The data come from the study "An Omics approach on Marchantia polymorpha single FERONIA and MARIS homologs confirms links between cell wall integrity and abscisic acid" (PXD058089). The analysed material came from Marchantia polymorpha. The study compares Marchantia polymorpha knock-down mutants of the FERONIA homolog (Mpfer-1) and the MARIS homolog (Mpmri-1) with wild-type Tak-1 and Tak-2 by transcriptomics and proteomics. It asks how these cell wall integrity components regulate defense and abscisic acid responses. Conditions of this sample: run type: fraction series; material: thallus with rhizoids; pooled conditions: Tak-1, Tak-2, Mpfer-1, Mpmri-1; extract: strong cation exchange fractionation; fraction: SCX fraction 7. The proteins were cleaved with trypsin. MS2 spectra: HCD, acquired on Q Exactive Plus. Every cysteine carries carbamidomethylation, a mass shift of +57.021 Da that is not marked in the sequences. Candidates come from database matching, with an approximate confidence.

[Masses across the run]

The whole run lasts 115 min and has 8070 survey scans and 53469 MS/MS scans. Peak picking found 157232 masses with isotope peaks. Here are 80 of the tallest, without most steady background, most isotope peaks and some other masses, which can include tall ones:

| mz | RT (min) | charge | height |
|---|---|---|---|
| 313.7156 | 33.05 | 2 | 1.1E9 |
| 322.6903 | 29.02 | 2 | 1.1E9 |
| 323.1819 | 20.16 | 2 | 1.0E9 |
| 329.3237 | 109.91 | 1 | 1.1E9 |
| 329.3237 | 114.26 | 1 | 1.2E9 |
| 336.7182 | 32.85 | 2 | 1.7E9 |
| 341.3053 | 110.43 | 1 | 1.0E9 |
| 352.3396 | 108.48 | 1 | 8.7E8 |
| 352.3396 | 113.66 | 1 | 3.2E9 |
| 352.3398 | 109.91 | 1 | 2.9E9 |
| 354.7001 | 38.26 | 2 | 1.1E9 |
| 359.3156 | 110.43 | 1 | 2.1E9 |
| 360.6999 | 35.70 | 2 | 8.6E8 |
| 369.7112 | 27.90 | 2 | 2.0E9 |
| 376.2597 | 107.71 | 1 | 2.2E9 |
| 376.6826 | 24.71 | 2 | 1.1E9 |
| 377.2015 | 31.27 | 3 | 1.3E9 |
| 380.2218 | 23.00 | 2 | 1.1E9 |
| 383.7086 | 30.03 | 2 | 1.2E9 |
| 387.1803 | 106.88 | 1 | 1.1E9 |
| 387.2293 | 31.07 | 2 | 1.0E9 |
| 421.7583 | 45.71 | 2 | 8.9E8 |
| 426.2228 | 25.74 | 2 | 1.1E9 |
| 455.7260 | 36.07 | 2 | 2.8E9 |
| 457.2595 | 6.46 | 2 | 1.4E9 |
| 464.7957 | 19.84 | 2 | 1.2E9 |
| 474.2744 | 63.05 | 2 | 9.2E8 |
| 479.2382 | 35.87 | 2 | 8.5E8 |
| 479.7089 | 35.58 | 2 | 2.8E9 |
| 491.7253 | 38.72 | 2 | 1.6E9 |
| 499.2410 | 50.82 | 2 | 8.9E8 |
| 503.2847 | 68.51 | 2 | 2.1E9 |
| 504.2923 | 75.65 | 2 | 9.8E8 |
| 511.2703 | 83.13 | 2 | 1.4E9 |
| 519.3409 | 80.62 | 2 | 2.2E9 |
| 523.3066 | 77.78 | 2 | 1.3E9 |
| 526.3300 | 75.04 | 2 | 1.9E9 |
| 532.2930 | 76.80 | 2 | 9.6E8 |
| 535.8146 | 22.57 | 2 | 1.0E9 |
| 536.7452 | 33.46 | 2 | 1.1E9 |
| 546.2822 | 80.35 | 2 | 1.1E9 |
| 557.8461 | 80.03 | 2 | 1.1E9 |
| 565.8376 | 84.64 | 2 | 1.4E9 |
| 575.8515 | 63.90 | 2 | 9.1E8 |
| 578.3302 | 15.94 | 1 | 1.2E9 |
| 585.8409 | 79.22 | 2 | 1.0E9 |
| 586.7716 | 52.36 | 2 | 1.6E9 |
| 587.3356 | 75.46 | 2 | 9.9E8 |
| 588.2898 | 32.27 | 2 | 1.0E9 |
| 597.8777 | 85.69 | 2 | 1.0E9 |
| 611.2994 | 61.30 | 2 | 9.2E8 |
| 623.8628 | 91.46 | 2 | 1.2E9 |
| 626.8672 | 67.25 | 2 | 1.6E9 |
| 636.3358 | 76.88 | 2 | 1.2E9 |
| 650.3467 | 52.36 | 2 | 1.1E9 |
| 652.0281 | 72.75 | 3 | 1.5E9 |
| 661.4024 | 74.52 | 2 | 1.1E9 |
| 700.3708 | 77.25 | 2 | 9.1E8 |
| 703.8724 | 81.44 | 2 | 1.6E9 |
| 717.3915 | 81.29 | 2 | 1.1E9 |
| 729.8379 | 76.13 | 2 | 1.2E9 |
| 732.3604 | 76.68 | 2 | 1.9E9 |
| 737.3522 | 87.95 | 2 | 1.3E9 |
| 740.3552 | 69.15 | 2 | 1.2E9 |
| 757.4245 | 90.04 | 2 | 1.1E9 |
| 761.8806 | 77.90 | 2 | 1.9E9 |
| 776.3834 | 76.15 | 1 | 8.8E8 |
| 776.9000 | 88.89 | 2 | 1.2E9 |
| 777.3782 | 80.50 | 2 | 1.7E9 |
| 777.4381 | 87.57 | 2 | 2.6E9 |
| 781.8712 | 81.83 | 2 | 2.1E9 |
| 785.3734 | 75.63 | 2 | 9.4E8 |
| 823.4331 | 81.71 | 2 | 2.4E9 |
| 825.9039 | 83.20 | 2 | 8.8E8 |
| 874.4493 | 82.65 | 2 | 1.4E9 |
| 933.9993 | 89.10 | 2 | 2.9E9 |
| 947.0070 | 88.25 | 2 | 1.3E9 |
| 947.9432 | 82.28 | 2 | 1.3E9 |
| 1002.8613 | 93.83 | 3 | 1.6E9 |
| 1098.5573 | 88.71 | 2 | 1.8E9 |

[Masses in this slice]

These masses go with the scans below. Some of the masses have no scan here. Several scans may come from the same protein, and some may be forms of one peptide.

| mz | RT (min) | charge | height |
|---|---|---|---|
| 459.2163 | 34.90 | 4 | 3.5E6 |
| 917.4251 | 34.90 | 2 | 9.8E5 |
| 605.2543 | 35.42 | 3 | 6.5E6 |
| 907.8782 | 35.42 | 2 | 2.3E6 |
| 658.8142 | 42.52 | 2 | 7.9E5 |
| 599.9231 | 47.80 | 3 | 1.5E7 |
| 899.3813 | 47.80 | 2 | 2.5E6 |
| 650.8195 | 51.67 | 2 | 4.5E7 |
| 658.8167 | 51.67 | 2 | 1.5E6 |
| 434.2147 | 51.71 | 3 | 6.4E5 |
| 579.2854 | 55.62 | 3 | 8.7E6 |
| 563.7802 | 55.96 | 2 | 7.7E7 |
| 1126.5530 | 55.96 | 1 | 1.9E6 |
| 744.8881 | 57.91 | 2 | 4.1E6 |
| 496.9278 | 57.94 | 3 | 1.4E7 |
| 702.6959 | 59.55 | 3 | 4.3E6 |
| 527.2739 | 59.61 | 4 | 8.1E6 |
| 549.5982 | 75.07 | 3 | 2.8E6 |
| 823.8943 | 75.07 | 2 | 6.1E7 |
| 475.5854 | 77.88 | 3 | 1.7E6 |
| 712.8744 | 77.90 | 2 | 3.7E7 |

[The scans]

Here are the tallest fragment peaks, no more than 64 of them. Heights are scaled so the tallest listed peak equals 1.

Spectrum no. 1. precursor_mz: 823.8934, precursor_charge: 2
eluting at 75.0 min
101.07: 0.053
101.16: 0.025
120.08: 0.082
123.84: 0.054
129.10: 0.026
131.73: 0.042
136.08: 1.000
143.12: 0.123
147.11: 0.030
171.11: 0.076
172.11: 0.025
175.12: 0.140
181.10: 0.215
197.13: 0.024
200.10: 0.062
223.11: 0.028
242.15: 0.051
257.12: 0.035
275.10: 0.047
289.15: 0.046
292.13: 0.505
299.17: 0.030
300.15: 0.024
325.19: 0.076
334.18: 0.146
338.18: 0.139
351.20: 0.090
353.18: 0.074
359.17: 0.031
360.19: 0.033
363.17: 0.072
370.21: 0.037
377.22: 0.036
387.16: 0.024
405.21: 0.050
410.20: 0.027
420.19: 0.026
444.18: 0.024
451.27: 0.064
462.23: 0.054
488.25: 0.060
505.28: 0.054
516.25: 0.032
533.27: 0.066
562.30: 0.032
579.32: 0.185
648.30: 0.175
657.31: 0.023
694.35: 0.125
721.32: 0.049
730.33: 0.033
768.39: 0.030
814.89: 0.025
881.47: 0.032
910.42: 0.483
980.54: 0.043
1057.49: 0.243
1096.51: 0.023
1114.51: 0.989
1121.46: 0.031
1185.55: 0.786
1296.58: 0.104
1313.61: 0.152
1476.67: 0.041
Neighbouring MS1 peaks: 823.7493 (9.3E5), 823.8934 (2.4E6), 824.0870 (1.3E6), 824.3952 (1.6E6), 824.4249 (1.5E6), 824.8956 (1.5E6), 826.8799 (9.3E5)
Interpreted peaks:
| m/z | ion |
|---|---|
| 175.12 | y1 |
| 338.18 | y2 |
| 451.27 | y3 |
| 579.32 | y4 |
| 694.35 | y5 |
| 910.42 | y7 |
| 1057.49 | y8 |
| 1114.51 | y9 |
| 1185.55 | y10 |
| 1313.61 | y11 |
| 657.31 | y11(2+) |
| 1476.67 | y12 |
| 171.11 | b2 |
| 334.18 | b3 |
| 462.23 | b4 |
| 533.27 | b5 |
| 562.30 | y4-NH3 |
| 1096.51 | y9-H2O |
| 1296.58 | y11-NH3 |
| 648.30 | y11-H2O(2+) |
| 730.33 | y12-NH3(2+) |
| 516.25 | b5-NH3 |
| 143.12 | a2 |
| 505.28 | a5 |
| 814.89 | p-H2O(2+) |
| 172.11 | QA-CO internal |
| 200.10 | QA internal |
| 242.15 | QI internal |
| 257.12 | QAG internal |
| 292.13 | YQ internal |
| 363.17 | YQA internal |
| 405.21 | LYQ internal |
| 420.19 | YQAG internal |
| 101.07 | imm Q |
| 120.08 | imm F |
| 136.08 | imm Y |
Best hit: GLYQAGFSEDQIYR
P(correct): 99%
From: Glucose-6-phosphate 1-dehydrogenase (Mp_7g18890, A0AAF6C188)

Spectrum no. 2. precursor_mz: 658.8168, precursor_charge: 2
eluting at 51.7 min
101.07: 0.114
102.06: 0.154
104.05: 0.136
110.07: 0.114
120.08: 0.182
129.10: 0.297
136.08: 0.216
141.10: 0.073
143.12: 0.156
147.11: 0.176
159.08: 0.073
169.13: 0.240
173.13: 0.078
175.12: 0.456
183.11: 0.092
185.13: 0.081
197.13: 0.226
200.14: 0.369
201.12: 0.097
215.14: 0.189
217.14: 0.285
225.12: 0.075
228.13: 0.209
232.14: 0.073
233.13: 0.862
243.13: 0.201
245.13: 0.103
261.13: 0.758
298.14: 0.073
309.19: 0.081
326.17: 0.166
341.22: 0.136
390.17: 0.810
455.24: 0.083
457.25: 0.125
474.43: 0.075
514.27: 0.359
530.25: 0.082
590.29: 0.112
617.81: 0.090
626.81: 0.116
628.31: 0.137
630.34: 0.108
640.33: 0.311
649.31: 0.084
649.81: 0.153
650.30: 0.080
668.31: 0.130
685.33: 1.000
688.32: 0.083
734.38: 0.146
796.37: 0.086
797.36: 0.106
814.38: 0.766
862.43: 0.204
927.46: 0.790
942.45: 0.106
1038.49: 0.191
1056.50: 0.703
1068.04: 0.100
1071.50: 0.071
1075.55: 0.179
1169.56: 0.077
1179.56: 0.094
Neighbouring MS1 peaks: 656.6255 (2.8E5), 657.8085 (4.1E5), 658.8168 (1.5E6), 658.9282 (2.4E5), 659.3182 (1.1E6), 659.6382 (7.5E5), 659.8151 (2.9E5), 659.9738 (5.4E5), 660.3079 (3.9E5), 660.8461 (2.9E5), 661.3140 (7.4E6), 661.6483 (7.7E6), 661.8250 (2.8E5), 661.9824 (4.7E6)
Interpreted peaks:
| m/z | ion |
|---|---|
| 175.12 | y1 |
| 457.25 | y4 |
| 514.27 | y5 |
| 628.31 | y6 |
| 685.33 | y7 |
| 814.38 | y8 |
| 927.46 | y9 |
| 1056.50 | y10 |
| 261.13 | b2 |
| 390.17 | b3 |
| 668.31 | y7-NH3 |
| 796.37 | y8-H2O |
| 1038.49 | y10-H2O |
| 197.13 | b2-CH4SO |
| 326.17 | b3-CH4SO |
| 233.13 | a2 |
| 649.81 | p-H2O(2+) |
| 650.30 | p-NH3(2+) |
| 215.14 | LE-CO internal |
| 225.12 | LE-H2O internal |
| 243.13 | LE internal |
| 102.06 | imm E |
| 104.05 | imm M |
Best hit: M(+15.99)LELEGNGPANR
P(correct): 99%
From: Glucose-6-phosphate 1-dehydrogenase (Mp_7g18890, A0AAF6C188)

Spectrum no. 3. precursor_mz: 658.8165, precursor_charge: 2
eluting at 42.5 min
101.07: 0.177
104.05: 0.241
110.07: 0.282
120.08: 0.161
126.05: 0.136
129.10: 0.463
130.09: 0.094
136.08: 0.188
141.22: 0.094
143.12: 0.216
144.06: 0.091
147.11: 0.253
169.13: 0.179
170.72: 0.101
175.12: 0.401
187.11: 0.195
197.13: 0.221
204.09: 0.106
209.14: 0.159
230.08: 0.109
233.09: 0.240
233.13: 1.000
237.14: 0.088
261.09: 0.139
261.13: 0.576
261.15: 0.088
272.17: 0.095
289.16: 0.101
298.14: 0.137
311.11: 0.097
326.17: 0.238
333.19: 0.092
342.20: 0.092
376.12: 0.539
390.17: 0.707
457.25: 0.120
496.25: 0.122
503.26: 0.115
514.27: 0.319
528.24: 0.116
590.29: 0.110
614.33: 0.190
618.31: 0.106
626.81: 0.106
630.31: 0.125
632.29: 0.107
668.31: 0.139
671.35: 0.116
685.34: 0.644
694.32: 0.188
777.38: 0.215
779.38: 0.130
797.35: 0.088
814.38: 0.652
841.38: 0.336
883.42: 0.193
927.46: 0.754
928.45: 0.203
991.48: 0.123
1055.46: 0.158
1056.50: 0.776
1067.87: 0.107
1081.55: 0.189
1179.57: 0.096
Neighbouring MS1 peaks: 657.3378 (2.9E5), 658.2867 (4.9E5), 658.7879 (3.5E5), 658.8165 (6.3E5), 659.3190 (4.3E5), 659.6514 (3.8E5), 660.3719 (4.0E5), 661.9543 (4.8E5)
Same precursor as scan 2, but 9 min earlier. Shared peaks include scan 2's b3, y1, y4, y5, y7, y8, y9 and y10.
Interpreted peaks:
| m/z | ion |
|---|---|
| 175.12 | y1 |
| 289.16 | y2 |
| 457.25 | y4 |
| 514.27 | y5 |
| 685.34 | y7 |
| 814.38 | y8 |
| 927.46 | y9 |
| 1056.50 | y10 |
| 261.13 | b2 |
| 390.17 | b3 |
| 503.26 | b4 |
| 632.29 | b5 |
| 668.31 | y7-NH3 |
| 797.35 | y8-NH3 |
| 197.13 | b2-CH4SO |
| 326.17 | b3-CH4SO |
| 233.13 | a2 |
| 104.05 | imm M |
Best hit: M(+15.99)LELEGNGPANR
P(correct): 99%
From: Glucose-6-phosphate 1-dehydrogenase (Mp_7g18890, A0AAF6C188)

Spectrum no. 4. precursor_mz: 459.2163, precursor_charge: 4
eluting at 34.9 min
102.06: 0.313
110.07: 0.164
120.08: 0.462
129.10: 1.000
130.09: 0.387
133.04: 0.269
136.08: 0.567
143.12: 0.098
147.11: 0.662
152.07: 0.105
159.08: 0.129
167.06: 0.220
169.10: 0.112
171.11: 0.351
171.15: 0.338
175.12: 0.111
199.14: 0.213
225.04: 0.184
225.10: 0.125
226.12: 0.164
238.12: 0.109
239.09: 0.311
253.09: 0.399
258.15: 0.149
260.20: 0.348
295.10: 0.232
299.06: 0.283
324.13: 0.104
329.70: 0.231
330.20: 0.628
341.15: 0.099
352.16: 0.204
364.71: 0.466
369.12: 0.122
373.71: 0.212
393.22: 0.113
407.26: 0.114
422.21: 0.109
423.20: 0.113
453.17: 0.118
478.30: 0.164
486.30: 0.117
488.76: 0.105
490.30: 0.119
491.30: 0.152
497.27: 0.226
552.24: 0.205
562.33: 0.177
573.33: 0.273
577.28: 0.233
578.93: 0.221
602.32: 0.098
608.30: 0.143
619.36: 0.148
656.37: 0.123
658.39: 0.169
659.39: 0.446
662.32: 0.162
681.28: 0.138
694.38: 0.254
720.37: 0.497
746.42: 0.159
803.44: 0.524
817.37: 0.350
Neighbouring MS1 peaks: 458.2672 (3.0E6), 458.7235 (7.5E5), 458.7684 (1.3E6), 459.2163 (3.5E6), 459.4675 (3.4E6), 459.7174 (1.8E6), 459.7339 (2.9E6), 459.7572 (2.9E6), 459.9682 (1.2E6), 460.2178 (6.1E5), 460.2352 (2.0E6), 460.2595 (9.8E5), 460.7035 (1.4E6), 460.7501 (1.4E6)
Interpreted peaks:
| m/z | ion |
|---|---|
| 147.11 | y1 |
| 260.20 | y2 |
| 407.26 | y3 |
| 478.30 | y4 |
| 694.38 | y6 |
| 497.27 | y9(2+) |
| 577.28 | y10(2+) |
| 578.93 | y15(3+) |
| 352.16 | b3 |
| 423.20 | b4 |
| 552.24 | b5 |
| 681.28 | b6 |
| 341.15 | b6(2+) |
| 129.10 | y1-H2O |
| 130.09 | y1-NH3 |
| 488.76 | y9-NH3(2+) |
| 324.13 | DHA internal |
| 453.17 | DHAE internal |
| 102.06 | imm E |
| 110.07 | imm H |
| 120.08 | imm F |
| 133.04 | imm C(cam) |
Best hit: VDHAEECGNKTDAFLK
P(correct): 99%
From: Glucose-6-phosphate 1-dehydrogenase (Mp_7g18890, A0AAF6C188)

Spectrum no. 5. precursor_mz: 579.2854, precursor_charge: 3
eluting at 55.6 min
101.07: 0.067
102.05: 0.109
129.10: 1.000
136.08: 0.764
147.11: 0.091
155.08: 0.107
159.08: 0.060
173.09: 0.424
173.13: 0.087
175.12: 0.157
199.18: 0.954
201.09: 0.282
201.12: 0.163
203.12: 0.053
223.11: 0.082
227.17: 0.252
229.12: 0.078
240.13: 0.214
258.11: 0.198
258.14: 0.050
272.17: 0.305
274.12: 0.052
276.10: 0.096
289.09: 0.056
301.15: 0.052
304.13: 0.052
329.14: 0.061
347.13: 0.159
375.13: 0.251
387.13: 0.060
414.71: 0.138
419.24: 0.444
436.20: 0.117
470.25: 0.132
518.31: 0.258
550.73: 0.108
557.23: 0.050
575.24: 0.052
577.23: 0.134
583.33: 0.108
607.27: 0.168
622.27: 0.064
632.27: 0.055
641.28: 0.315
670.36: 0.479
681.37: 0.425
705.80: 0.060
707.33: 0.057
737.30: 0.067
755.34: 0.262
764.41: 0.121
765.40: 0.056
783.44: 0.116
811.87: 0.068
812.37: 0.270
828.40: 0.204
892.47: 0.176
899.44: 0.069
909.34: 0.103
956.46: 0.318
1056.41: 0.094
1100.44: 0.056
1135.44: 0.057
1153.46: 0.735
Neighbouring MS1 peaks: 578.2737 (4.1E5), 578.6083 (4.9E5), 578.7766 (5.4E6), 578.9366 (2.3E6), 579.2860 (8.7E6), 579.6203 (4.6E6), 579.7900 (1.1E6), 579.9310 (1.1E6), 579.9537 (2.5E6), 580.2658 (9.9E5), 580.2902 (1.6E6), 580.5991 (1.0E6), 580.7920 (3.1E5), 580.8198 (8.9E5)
Interpreted peaks:
| m/z | ion |
|---|---|
| 147.11 | y1 |
| 436.20 | y4 |
| 622.27 | y6 |
| 737.30 | y7 |
| 909.34 | y9 |
| 1056.41 | y10 |
| 1153.46 | y11 |
| 577.23 | y11(2+) |
| 641.28 | y12(2+) |
| 705.80 | y13(2+) |
| 755.34 | y14(2+) |
| 811.87 | y15(2+) |
| 227.17 | b2 |
| 129.10 | y1-H2O |
| 1135.44 | y11-H2O |
| 632.27 | y12-H2O(2+) |
| 199.18 | a2 |
| 102.05 | imm E |
Best hit: LIVEKPFGDDADSSDK
P(correct): 99%
From: Glucose-6-phosphate 1-dehydrogenase (Mp_7g18890, A0AAF6C188)
Likely co-fragmented peptide: AEGAM(+15.99)YVFPR (2+), giving y1 175.12, b2 201.09, b3 258.11, y2 272.17, b4 329.14, y3 419.24, y4 518.31, y5 681.37, y6 828.40, y7 899.44, y8 956.46

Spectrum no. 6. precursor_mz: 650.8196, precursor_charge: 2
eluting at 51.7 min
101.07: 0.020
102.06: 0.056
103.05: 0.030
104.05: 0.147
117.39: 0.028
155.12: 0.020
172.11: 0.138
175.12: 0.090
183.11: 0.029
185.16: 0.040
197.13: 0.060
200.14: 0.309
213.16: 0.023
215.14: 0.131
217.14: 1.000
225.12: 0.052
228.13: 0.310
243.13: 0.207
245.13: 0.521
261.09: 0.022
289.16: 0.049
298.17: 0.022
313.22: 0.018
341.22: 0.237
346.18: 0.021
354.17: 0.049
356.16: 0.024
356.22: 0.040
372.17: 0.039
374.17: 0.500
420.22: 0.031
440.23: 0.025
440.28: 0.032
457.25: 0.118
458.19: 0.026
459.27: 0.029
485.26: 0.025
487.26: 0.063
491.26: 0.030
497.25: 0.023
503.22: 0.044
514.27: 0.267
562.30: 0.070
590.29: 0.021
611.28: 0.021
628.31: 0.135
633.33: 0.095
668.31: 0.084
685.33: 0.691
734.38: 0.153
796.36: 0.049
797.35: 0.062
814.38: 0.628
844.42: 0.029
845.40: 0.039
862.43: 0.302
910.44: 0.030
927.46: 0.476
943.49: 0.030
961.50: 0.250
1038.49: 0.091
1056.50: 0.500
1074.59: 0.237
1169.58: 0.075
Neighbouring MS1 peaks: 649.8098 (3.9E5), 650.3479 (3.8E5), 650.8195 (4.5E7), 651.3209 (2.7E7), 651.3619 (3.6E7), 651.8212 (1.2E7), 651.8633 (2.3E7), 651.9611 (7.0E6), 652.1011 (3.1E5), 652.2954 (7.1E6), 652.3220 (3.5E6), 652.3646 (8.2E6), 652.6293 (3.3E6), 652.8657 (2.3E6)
Relative to scan 3, the neutral mass is about 15.99 Da lighter. Recurring here: that scan's y1, y2, y4, y5, y7, y8, y9 and y10. Moved by the same mass: scan 3's b2 to 245.13, b3 to 374.17, b4 to 487.26.
Interpreted peaks:
| m/z | ion |
|---|---|
| 175.12 | y1 |
| 289.16 | y2 |
| 457.25 | y4 |
| 514.27 | y5 |
| 628.31 | y6 |
| 685.33 | y7 |
| 814.38 | y8 |
| 927.46 | y9 |
| 1056.50 | y10 |
| 1169.58 | y11 |
| 245.13 | b2 |
| 374.17 | b3 |
| 487.26 | b4 |
| 497.25 | y5-NH3 |
| 611.28 | y6-NH3 |
| 668.31 | y7-NH3 |
| 796.36 | y8-H2O |
| 797.35 | y8-NH3 |
| 910.44 | y9-NH3 |
| 1038.49 | y10-H2O |
| 356.16 | b3-H2O |
| 217.14 | a2 |
| 346.18 | a3 |
| 459.27 | a4 |
| 215.14 | LE-CO internal |
| 225.12 | LE-H2O internal |
| 243.13 | LE internal |
| 354.17 | ELE-H2O internal |
| 356.22 | LEL internal |
| 372.17 | ELE internal |
| 485.26 | LELE internal |
| 102.06 | imm E |
| 104.05 | imm M |
Best hit: MLELEGNGPANR
P(correct): 99%
From: Glucose-6-phosphate 1-dehydrogenase (Mp_7g18890, A0AAF6C188)

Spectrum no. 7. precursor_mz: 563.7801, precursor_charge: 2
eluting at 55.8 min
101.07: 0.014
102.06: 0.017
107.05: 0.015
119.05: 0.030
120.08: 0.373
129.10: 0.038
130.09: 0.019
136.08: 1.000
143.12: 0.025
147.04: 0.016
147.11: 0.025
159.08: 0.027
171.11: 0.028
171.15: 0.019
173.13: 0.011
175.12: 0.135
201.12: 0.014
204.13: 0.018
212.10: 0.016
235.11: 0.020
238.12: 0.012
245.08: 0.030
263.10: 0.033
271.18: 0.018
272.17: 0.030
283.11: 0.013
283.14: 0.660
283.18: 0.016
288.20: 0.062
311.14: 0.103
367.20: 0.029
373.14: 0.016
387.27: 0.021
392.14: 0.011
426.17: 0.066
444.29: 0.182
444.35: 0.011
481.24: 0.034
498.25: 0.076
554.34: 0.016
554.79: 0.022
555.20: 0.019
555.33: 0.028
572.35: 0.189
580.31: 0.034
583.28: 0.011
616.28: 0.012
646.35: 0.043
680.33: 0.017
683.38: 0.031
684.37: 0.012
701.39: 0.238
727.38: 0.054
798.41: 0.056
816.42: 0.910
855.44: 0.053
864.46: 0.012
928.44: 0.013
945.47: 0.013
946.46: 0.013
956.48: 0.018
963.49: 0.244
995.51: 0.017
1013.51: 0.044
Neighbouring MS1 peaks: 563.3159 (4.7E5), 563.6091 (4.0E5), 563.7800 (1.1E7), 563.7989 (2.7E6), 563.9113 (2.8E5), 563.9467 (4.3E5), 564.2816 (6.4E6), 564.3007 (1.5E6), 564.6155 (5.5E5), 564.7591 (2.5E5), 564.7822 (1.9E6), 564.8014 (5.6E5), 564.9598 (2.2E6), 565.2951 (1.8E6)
Interpreted peaks:
| m/z | ion |
|---|---|
| 175.12 | y1 |
| 288.20 | y2 |
| 387.27 | y3 |
| 444.29 | y4 |
| 572.35 | y5 |
| 701.39 | y6 |
| 816.42 | y7 |
| 963.49 | y8 |
| 311.14 | b2 |
| 426.17 | b3 |
| 555.20 | b4 |
| 271.18 | y2-NH3 |
| 555.33 | y5-NH3 |
| 683.38 | y6-H2O |
| 684.37 | y6-NH3 |
| 798.41 | y7-H2O |
| 945.47 | y8-H2O |
| 946.46 | y8-NH3 |
| 283.14 | a2 |
| 235.11 | FD-CO internal |
| 245.08 | DE internal |
| 263.10 | FD internal |
| 373.14 | DEQ internal |
| 392.14 | FDE internal |
| 101.07 | imm Q |
| 102.06 | imm E |
| 120.08 | imm F |
| 136.08 | imm Y |
Best hit: YFDEQGVIR
P(correct): 99%
From: Glucose-6-phosphate 1-dehydrogenase (Mp_7g18890, A0AAF6C188)
Likely co-fragmented peptide: LGTGAFVNGYK (2+), giving y1 147.11, b2 171.11, y3 367.20, y4 481.24, y5 580.31, b7 646.35, y6 727.38, y8 855.44, y9 956.48, y10 1013.51

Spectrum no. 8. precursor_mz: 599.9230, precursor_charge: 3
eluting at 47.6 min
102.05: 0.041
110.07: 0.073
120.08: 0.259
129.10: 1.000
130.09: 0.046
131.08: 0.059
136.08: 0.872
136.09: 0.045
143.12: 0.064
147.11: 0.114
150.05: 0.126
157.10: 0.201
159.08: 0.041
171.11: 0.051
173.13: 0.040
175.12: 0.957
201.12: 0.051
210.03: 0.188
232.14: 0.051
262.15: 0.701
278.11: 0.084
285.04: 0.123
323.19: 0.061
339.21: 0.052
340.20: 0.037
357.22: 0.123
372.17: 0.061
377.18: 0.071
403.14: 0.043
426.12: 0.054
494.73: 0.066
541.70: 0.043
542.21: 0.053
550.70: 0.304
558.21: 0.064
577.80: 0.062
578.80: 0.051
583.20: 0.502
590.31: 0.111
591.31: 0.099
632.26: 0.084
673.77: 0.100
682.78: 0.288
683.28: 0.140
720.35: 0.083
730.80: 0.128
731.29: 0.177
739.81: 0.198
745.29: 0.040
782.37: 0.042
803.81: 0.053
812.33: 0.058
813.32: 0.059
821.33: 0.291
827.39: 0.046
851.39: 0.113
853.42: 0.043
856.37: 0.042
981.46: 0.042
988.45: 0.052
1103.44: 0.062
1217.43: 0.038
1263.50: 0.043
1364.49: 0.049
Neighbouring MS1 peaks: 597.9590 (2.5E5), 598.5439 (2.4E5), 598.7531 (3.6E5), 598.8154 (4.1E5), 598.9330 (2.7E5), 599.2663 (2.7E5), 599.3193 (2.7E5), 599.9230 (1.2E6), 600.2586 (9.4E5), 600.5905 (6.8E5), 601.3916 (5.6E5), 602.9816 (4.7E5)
Interpreted peaks:
| m/z | ion |
|---|---|
| 175.12 | y1 |
| 262.15 | y2 |
| 377.18 | y3 |
| 591.31 | y5 |
| 720.35 | y6 |
| 851.39 | y7 |
| 988.45 | y8 |
| 494.73 | y8(2+) |
| 1263.50 | y10 |
| 632.26 | y10(2+) |
| 682.78 | y11(2+) |
| 739.81 | y12(2+) |
| 821.33 | y13(2+) |
| 157.10 | b2 |
| 812.33 | b14(2+) |
| 673.77 | y11-H2O(2+) |
| 730.80 | y12-H2O(2+) |
| 731.29 | y12-NH3(2+) |
| 803.81 | b14-NH3(2+) |
| 129.10 | a2 |
| 278.11 | YN internal |
| 102.05 | imm E |
| 110.07 | imm H |
| 136.08 | imm Y |
Best hit: GVYNTCDHMETLDSR
P(correct): 99%
From: Glucose-6-phosphate 1-dehydrogenase (Mp_7g18890, A0AAF6C188)

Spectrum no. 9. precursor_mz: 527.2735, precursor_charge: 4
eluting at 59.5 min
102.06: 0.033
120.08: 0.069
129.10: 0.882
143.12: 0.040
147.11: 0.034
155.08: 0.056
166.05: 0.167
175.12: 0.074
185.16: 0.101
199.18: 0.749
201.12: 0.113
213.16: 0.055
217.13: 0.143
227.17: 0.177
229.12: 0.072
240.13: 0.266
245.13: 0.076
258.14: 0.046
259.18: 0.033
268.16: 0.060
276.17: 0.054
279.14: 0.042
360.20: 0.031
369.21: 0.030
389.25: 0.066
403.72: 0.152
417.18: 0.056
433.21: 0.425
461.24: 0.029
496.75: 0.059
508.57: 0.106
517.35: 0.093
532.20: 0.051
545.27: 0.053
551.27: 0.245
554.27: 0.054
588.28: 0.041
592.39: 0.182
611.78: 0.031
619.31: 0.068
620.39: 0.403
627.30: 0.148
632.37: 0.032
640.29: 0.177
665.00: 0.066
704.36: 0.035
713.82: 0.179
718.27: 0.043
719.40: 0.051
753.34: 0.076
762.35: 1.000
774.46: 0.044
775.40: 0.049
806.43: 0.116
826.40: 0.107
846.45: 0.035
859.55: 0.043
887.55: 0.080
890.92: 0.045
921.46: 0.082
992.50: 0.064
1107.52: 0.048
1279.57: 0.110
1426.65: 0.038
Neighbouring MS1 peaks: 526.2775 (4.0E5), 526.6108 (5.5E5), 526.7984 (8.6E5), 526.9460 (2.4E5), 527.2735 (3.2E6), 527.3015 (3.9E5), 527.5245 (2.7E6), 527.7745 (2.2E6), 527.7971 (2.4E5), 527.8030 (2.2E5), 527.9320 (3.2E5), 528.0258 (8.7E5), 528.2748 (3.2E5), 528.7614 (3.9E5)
Compared with scan 5, this peptide measures about 370.23 Da heavier. The peaks in common include scan 5's b2. Shifted by that mass: that scan's y1 to 517.35 (y4 here), y4 to 806.43 (y7 here), y6 to 992.50 (y9 here), y7 to 1107.52 (y10 here), y9 to 1279.57 (y12 here).
Interpreted peaks:
| m/z | ion |
|---|---|
| 175.12 | y1 |
| 276.17 | y2 |
| 389.25 | y3 |
| 517.35 | y4 |
| 259.18 | y4(2+) |
| 632.37 | y5 |
| 719.40 | y6 |
| 360.20 | y6(2+) |
| 806.43 | y7 |
| 403.72 | y7(2+) |
| 921.46 | y8 |
| 461.24 | y8(2+) |
| 992.50 | y9 |
| 496.75 | y9(2+) |
| 1107.52 | y10 |
| 554.27 | y10(2+) |
| 611.78 | y11(2+) |
| 1279.57 | y12 |
| 640.29 | y12(2+) |
| 1426.65 | y13 |
| 713.82 | y13(2+) |
| 762.35 | y14(2+) |
| 508.57 | y14(3+) |
| 826.40 | y15(2+) |
| 551.27 | y15(3+) |
| 890.92 | y16(2+) |
| 627.30 | y17(3+) |
| 665.00 | y18(3+) |
| 227.17 | b2 |
| 545.27 | y10-H2O(2+) |
| 753.34 | y14-H2O(2+) |
| 199.18 | a2 |
| 185.16 | IV-CO internal |
| 201.12 | VE-CO internal |
| 213.16 | IV internal |
| 217.13 | PF-CO internal |
| 229.12 | VE internal |
| 240.13 | EK-H2O internal |
| 245.13 | PF internal |
| 258.14 | EK internal |
| 417.18 | PFGD internal |
| 532.20 | PFGDD internal |
| 102.06 | imm E |
| 120.08 | imm F |
Best hit: LIVEKPFGDDADSSDKITR
P(correct): 99%
From: Glucose-6-phosphate 1-dehydrogenase (Mp_7g18890, A0AAF6C188)

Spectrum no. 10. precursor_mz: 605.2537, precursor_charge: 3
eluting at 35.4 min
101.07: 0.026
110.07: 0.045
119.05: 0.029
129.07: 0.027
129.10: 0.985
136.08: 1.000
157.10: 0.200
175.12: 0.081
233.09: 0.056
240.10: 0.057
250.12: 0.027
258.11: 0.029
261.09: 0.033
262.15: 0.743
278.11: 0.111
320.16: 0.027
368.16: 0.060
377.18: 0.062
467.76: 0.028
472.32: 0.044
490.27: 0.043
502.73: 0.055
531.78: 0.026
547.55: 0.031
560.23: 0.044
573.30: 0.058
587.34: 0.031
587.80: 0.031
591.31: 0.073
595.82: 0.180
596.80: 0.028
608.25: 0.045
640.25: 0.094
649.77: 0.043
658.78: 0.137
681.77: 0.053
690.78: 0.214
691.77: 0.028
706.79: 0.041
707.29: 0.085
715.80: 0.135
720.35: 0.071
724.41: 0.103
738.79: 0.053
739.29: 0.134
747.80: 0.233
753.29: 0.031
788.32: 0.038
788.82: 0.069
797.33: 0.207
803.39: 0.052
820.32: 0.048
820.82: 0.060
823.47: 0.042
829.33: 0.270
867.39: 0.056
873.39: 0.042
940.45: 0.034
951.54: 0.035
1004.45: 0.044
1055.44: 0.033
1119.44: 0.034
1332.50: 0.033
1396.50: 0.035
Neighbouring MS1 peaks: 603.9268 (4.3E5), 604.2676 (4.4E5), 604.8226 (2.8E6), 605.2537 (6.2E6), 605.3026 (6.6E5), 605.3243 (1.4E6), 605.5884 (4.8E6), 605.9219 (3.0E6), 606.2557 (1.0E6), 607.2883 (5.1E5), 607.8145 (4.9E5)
Relative to scan 8, this peptide measures about 15.99 Da heavier. Shared peaks include scan 8's b2, y1, y2, y3, y5 and y6. Moved by the same mass, divided by the ion's charge: that scan's b14(2+) to 820.32, y7 to 867.39, y8 to 1004.45, y8(2+) to 502.73, y10(2+) to 640.25.
Interpreted peaks:
| m/z | ion |
|---|---|
| 175.12 | y1 |
| 262.15 | y2 |
| 377.18 | y3 |
| 490.27 | y4 |
| 591.31 | y5 |
| 720.35 | y6 |
| 867.39 | y7 |
| 1004.45 | y8 |
| 502.73 | y8(2+) |
| 560.23 | y9(2+) |
| 640.25 | y10(2+) |
| 690.78 | y11(2+) |
| 747.80 | y12(2+) |
| 829.33 | y13(2+) |
| 157.10 | b2 |
| 320.16 | b3 |
| 820.32 | b14(2+) |
| 573.30 | y5-H2O |
| 803.39 | y7-CH4SO |
| 940.45 | y8-CH4SO |
| 608.25 | y10-CH4SO(2+) |
| 658.78 | y11-CH4SO(2+) |
| 681.77 | y11-H2O(2+) |
| 715.80 | y12-CH4SO(2+) |
| 738.79 | y12-H2O(2+) |
| 739.29 | y12-NH3(2+) |
| 797.33 | y13-CH4SO(2+) |
| 820.82 | y13-NH3(2+) |
| 129.10 | a2 |
| 250.12 | YN-CO internal |
| 278.11 | YN internal |
| 110.07 | imm H |
| 136.08 | imm Y |
Best hit: GVYNTCDHM(+15.99)ETLDSR
P(correct): 99%
From: Glucose-6-phosphate 1-dehydrogenase (Mp_7g18890, A0AAF6C188)

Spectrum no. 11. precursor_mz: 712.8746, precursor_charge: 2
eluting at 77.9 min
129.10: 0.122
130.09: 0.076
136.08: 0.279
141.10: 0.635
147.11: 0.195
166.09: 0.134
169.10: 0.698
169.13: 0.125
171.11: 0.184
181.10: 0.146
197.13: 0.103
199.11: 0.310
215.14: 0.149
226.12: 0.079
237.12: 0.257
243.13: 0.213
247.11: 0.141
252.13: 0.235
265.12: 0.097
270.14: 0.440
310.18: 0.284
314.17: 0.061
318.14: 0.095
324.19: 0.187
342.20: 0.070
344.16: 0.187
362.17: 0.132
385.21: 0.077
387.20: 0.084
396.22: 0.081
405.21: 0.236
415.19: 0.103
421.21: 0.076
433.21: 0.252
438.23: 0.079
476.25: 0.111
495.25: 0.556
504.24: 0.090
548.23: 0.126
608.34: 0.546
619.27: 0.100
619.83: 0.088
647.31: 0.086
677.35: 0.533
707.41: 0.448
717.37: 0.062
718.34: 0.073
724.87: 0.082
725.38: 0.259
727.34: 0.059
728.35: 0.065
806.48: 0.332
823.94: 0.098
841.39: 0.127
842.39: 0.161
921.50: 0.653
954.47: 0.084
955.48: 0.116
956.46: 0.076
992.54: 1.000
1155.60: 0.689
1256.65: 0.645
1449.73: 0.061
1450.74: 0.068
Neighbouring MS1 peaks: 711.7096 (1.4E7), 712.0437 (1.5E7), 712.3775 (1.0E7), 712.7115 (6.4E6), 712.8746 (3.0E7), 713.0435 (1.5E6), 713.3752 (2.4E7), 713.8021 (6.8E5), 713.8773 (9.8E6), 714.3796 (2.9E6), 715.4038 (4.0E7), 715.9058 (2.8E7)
Interpreted peaks:
| m/z | ion |
|---|---|
| 147.11 | y1 |
| 310.18 | y2 |
| 438.23 | y3 |
| 495.25 | y4 |
| 608.34 | y5 |
| 707.41 | y6 |
| 806.48 | y7 |
| 921.50 | y8 |
| 992.54 | y9 |
| 1155.60 | y10 |
| 1256.65 | y11 |
| 677.35 | y12(2+) |
| 169.10 | b2 |
| 270.14 | b3 |
| 433.21 | b4 |
| 504.24 | b5 |
| 619.27 | b6 |
| 718.34 | b7 |
| 129.10 | y1-H2O |
| 130.09 | y1-NH3 |
| 421.21 | y3-NH3 |
| 619.83 | y11-H2O(2+) |
| 252.13 | b3-H2O |
| 415.19 | b4-H2O |
| 141.10 | a2 |
| 405.21 | a4 |
| 476.25 | a5 |
| 171.11 | LG internal |
| 181.10 | PT-H2O internal |
| 199.11 | PT internal |
| 237.12 | TY-CO internal |
| 247.11 | TY-H2O internal |
| 265.12 | TY internal |
| 314.17 | DVV internal |
| 344.16 | PTY-H2O internal |
| 362.17 | PTY internal |
| 385.21 | ADVV internal |
| 136.08 | imm Y |
Best hit: APTYADVVLGQYK
P(correct): 99%
From: Glucose-6-phosphate 1-dehydrogenase (Mp_7g18890, A0AAF6C188)
Likely co-fragmented peptide: ELVM(+15.99)PVPALNVINGGSHAGNK (3+), giving b2 243.13, b3 342.20, y8 727.34, y9 841.39, y10 954.47

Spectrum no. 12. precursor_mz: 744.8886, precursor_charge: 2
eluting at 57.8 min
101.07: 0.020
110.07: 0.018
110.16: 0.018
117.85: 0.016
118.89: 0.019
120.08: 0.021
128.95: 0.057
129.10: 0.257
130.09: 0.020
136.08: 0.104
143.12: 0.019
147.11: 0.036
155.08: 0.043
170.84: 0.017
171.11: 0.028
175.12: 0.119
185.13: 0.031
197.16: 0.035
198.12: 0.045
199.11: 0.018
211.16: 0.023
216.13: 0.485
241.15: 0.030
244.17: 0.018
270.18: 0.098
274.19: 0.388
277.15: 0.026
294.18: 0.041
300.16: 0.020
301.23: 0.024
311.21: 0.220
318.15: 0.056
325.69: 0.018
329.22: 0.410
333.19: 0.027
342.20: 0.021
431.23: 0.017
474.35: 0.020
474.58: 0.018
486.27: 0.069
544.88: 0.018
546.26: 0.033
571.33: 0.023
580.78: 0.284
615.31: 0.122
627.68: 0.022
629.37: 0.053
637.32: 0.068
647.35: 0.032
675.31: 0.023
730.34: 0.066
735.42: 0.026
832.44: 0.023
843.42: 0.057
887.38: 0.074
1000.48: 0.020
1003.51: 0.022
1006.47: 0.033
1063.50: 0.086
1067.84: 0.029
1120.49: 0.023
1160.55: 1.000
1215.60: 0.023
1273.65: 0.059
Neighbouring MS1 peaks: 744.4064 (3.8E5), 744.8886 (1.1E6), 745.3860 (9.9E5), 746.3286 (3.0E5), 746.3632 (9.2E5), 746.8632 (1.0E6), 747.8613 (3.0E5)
Interpreted peaks:
| m/z | ion |
|---|---|
| 175.12 | y1 |
| 274.19 | y2 |
| 486.27 | y4 |
| 615.31 | y5 |
| 730.34 | y6 |
| 843.42 | y7 |
| 1006.47 | y8 |
| 1063.50 | y9 |
| 1160.55 | y10 |
| 580.78 | y10(2+) |
| 1273.65 | y11 |
| 637.32 | y11(2+) |
| 216.13 | b2 |
| 329.22 | b3 |
| 1003.51 | b9 |
| 198.12 | b2-H2O |
| 199.11 | b2-NH3 |
| 311.21 | b3-H2O |
| 301.23 | a3 |
| 155.08 | PG internal |
| 277.15 | YL internal |
| 318.15 | PGY internal |
| 431.23 | IPGY internal |
| 546.26 | PGYLD internal |
| 136.08 | imm Y |
Best hit: SKIPGYLDEPDVR
P(correct): 99%
From: Glucose-6-phosphate 1-dehydrogenase (Mp_7g18890, A0AAF6C188)

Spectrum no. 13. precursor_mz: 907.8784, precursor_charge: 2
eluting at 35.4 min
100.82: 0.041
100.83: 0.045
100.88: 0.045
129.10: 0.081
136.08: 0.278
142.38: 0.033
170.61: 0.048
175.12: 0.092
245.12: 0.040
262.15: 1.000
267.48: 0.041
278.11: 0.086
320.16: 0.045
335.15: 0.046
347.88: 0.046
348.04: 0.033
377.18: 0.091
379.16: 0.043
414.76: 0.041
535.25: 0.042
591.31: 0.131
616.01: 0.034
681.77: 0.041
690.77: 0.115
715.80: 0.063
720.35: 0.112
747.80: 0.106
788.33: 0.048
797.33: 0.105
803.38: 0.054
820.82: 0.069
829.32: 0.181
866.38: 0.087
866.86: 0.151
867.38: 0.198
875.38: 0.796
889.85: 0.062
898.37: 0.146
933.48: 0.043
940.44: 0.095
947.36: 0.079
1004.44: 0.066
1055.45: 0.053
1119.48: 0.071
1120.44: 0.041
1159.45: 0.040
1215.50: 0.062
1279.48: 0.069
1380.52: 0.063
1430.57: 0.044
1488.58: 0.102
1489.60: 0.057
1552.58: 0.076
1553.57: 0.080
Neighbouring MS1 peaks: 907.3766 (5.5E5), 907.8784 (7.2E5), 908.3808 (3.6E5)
Interpreted peaks:
| m/z | ion |
|---|---|
| 175.12 | y1 |
| 262.15 | y2 |
| 377.18 | y3 |
| 591.31 | y5 |
| 720.35 | y6 |
| 867.38 | y7 |
| 1004.44 | y8 |
| 1119.48 | y9 |
| 1279.48 | y10 |
| 1380.52 | y11 |
| 690.77 | y11(2+) |
| 747.80 | y12(2+) |
| 829.32 | y13(2+) |
| 320.16 | b3 |
| 535.25 | b5 |
| 947.36 | b8 |
| 1552.58 | b13 |
| 245.12 | y2-NH3 |
| 803.38 | y7-CH4SO |
| 940.44 | y8-CH4SO |
| 1215.50 | y10-CH4SO |
| 681.77 | y11-H2O(2+) |
| 715.80 | y12-CH4SO(2+) |
| 797.33 | y13-CH4SO(2+) |
| 820.82 | y13-NH3(2+) |
| 129.10 | a2 |
| 875.38 | p-CH4SO(2+) |
| 898.37 | p-H2O(2+) |
| 278.11 | YN internal |
| 136.08 | imm Y |
| 1553.57 | b13 iso1 |
Best hit: GVYNTCDHM(+15.99)ETLDSR picked at isotope +1
P(correct): 99%
From: Glucose-6-phosphate 1-dehydrogenase (Mp_7g18890, A0AAF6C188)

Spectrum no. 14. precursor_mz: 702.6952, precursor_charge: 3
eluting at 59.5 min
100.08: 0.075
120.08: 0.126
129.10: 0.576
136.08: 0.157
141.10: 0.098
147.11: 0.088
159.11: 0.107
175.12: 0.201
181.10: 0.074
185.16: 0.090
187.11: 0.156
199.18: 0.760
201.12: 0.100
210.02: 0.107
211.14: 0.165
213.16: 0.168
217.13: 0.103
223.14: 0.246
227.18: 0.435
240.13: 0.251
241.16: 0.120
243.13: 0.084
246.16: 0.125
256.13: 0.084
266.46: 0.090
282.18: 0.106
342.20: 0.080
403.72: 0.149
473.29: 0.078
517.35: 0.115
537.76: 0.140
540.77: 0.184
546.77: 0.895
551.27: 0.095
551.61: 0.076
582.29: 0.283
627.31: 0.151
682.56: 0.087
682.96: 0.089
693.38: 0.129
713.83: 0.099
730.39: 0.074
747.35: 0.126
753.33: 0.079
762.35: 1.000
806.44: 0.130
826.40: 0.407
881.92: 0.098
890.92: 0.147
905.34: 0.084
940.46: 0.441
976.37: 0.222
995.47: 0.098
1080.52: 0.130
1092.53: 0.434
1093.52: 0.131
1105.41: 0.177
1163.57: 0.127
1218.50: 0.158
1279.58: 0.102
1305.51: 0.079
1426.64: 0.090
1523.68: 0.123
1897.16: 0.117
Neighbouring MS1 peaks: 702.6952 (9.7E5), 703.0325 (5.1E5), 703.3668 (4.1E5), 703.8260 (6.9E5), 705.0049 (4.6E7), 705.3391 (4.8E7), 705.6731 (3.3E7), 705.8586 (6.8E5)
The same neutral mass as scan 9, in a different charge state and at about the same time. Shared peaks include that scan's y7(2+), y12, y13, y13(2+), y14(2+), y15(2+), y16(2+) and y17(3+).
Interpreted peaks:
| m/z | ion |
|---|---|
| 175.12 | y1 |
| 517.35 | y4 |
| 806.44 | y7 |
| 403.72 | y7(2+) |
| 1279.58 | y12 |
| 1426.64 | y13 |
| 713.83 | y13(2+) |
| 1523.68 | y14 |
| 762.35 | y14(2+) |
| 826.40 | y15(2+) |
| 890.92 | y16(2+) |
| 940.46 | y17(2+) |
| 627.31 | y17(3+) |
| 227.18 | b2 |
| 753.33 | y14-H2O(2+) |
| 881.92 | y16-H2O(2+) |
| 199.18 | a2 |
| 342.20 | IVE internal |
| 120.08 | imm F |
Best hit: LIVEKPFGDDADSSDKITR
P(correct): 99%
From: Glucose-6-phosphate 1-dehydrogenase (Mp_7g18890, A0AAF6C188)

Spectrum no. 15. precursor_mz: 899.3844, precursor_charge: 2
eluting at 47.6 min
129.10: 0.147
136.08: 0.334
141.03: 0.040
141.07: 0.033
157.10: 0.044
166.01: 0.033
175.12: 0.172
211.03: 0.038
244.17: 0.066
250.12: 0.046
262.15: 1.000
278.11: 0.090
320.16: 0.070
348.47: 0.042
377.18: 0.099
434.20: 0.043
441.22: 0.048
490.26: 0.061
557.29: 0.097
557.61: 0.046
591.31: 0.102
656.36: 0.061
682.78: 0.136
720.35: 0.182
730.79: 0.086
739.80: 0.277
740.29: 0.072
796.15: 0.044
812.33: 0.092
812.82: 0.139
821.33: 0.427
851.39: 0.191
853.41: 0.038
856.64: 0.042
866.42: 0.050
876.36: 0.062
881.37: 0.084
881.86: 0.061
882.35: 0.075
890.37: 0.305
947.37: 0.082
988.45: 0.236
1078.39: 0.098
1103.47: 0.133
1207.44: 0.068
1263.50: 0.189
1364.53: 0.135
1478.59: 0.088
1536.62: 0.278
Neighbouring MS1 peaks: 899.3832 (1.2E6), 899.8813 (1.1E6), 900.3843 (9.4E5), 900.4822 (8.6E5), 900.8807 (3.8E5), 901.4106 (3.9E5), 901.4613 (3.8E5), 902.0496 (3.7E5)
The same neutral mass as scan 8, in a different charge state and at about the same time. Recurring here: scan 8's y5, y6, y7, y8, y10, y11(2+), y12(2+) and y13(2+).
Interpreted peaks:
| m/z | ion |
|---|---|
| 175.12 | y1 |
| 262.15 | y2 |
| 377.18 | y3 |
| 490.26 | y4 |
| 591.31 | y5 |
| 720.35 | y6 |
| 851.39 | y7 |
| 988.45 | y8 |
| 1103.47 | y9 |
| 1263.50 | y10 |
| 682.78 | y11(2+) |
| 1478.59 | y12 |
| 739.80 | y12(2+) |
| 821.33 | y13(2+) |
| 157.10 | b2 |
| 320.16 | b3 |
| 434.20 | b4 |
| 947.37 | b8 |
| 1078.39 | b9 |
| 1207.44 | b10 |
| 1536.62 | b13 |
| 812.33 | b14(2+) |
| 730.79 | y12-H2O(2+) |
| 812.82 | y13-NH3(2+) |
| 129.10 | a2 |
| 890.37 | p-H2O(2+) |
| 250.12 | YN-CO internal |
| 278.11 | YN internal |
| 136.08 | imm Y |
Best hit: GVYNTCDHMETLDSR
P(correct): 99%
From: Glucose-6-phosphate 1-dehydrogenase (Mp_7g18890, A0AAF6C188)

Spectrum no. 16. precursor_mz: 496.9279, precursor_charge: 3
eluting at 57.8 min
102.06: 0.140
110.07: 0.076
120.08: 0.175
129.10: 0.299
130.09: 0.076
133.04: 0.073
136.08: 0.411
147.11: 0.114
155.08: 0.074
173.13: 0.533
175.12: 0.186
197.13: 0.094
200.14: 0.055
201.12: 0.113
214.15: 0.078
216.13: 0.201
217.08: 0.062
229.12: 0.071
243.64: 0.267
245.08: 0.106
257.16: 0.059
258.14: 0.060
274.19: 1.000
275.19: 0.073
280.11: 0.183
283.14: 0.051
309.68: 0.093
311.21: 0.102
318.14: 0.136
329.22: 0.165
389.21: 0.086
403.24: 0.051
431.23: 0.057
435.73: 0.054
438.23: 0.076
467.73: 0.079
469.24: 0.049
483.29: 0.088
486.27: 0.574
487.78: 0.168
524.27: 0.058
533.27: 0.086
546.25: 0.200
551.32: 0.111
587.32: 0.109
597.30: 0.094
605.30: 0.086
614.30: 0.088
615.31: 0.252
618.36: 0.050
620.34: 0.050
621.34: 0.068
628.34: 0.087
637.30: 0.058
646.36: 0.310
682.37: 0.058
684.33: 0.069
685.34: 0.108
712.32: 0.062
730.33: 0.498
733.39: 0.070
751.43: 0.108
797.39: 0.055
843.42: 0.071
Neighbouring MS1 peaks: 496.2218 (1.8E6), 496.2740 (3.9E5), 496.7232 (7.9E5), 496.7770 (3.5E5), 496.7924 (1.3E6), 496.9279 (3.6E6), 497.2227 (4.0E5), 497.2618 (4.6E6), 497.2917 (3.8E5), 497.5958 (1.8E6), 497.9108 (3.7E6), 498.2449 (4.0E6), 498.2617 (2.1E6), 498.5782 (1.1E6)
The same neutral mass as scan 12, in a different charge state and at about the same time. Recurring here: scan 12's b2, b3, y1, y2, y4, y5, y6 and y7.
Interpreted peaks:
| m/z | ion |
|---|---|
| 175.12 | y1 |
| 274.19 | y2 |
| 389.21 | y3 |
| 486.27 | y4 |
| 243.64 | y4(2+) |
| 615.31 | y5 |
| 730.33 | y6 |
| 843.42 | y7 |
| 216.13 | b2 |
| 329.22 | b3 |
| 483.29 | b5 |
| 257.16 | y2-NH3 |
| 469.24 | y4-NH3 |
| 597.30 | y5-H2O |
| 712.32 | y6-H2O |
| 311.21 | b3-H2O |
| 628.34 | b6-H2O |
| 155.08 | PG internal |
| 201.12 | LD-CO internal |
| 217.08 | DE-CO internal |
| 229.12 | LD internal |
| 245.08 | DE internal |
| 318.14 | PGY internal |
| 431.23 | IPGY internal |
| 546.25 | PGYLD internal |
| 102.06 | imm E |
| 136.08 | imm Y |
Best hit: SKIPGYLDEPDVR
P(correct): 99%
From: Glucose-6-phosphate 1-dehydrogenase (Mp_7g18890, A0AAF6C188)

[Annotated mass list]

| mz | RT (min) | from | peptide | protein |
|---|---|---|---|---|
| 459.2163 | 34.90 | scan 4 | VDHAEECGNKTDAFLK | Glucose-6-phosphate 1-dehydrogenase (A0AAF6C188) |
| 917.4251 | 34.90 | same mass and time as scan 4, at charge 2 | VDHAEECGNKTDAFLK | Glucose-6-phosphate 1-dehydrogenase (A0AAF6C188) |
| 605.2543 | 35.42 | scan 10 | GVYNTCDHM(+15.99)ETLDSR | Glucose-6-phosphate 1-dehydrogenase (A0AAF6C188) |
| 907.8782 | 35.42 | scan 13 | GVYNTCDHM(+15.99)ETLDSR picked at isotope +1 | Glucose-6-phosphate 1-dehydrogenase (A0AAF6C188) |
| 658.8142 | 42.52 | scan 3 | M(+15.99)LELEGNGPANR | Glucose-6-phosphate 1-dehydrogenase (A0AAF6C188) |
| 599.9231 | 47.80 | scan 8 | GVYNTCDHMETLDSR | Glucose-6-phosphate 1-dehydrogenase (A0AAF6C188) |
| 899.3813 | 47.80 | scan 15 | GVYNTCDHMETLDSR | Glucose-6-phosphate 1-dehydrogenase (A0AAF6C188) |
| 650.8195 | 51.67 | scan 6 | MLELEGNGPANR | Glucose-6-phosphate 1-dehydrogenase (A0AAF6C188) |
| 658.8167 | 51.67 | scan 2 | M(+15.99)LELEGNGPANR | Glucose-6-phosphate 1-dehydrogenase (A0AAF6C188) |
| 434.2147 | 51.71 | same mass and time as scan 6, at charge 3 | MLELEGNGPANR | Glucose-6-phosphate 1-dehydrogenase (A0AAF6C188) |
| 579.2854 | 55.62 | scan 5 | LIVEKPFGDDADSSDK | Glucose-6-phosphate 1-dehydrogenase (A0AAF6C188) |
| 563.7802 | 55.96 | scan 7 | YFDEQGVIR | Glucose-6-phosphate 1-dehydrogenase (A0AAF6C188) |
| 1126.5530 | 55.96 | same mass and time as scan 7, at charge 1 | YFDEQGVIR | Glucose-6-phosphate 1-dehydrogenase (A0AAF6C188) |
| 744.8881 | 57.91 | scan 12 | SKIPGYLDEPDVR | Glucose-6-phosphate 1-dehydrogenase (A0AAF6C188) |
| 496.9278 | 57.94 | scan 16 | SKIPGYLDEPDVR | Glucose-6-phosphate 1-dehydrogenase (A0AAF6C188) |
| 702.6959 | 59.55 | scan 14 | LIVEKPFGDDADSSDKITR | Glucose-6-phosphate 1-dehydrogenase (A0AAF6C188) |
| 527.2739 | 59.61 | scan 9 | LIVEKPFGDDADSSDKITR | Glucose-6-phosphate 1-dehydrogenase (A0AAF6C188) |
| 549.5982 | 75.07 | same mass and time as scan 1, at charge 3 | GLYQAGFSEDQIYR | Glucose-6-phosphate 1-dehydrogenase (A0AAF6C188) |
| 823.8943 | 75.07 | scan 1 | GLYQAGFSEDQIYR | Glucose-6-phosphate 1-dehydrogenase (A0AAF6C188) |
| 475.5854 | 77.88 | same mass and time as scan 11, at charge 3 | APTYADVVLGQYK | Glucose-6-phosphate 1-dehydrogenase (A0AAF6C188) |
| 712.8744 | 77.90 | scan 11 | APTYADVVLGQYK | Glucose-6-phosphate 1-dehydrogenase (A0AAF6C188) |

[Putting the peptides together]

- Scans 1, 2, 3, 4, 5, 6, 7, 8, 9, 10, 11, 12, 13, 14, 15 and 16: 9 peptides of Glucose-6-phosphate 1-dehydrogenase (Mp_7g18890, A0AAF6C188). These scans cover residues 230-245, 252-278, 309-341, 393-401, 441-453 and 462-474 of its 656 residues.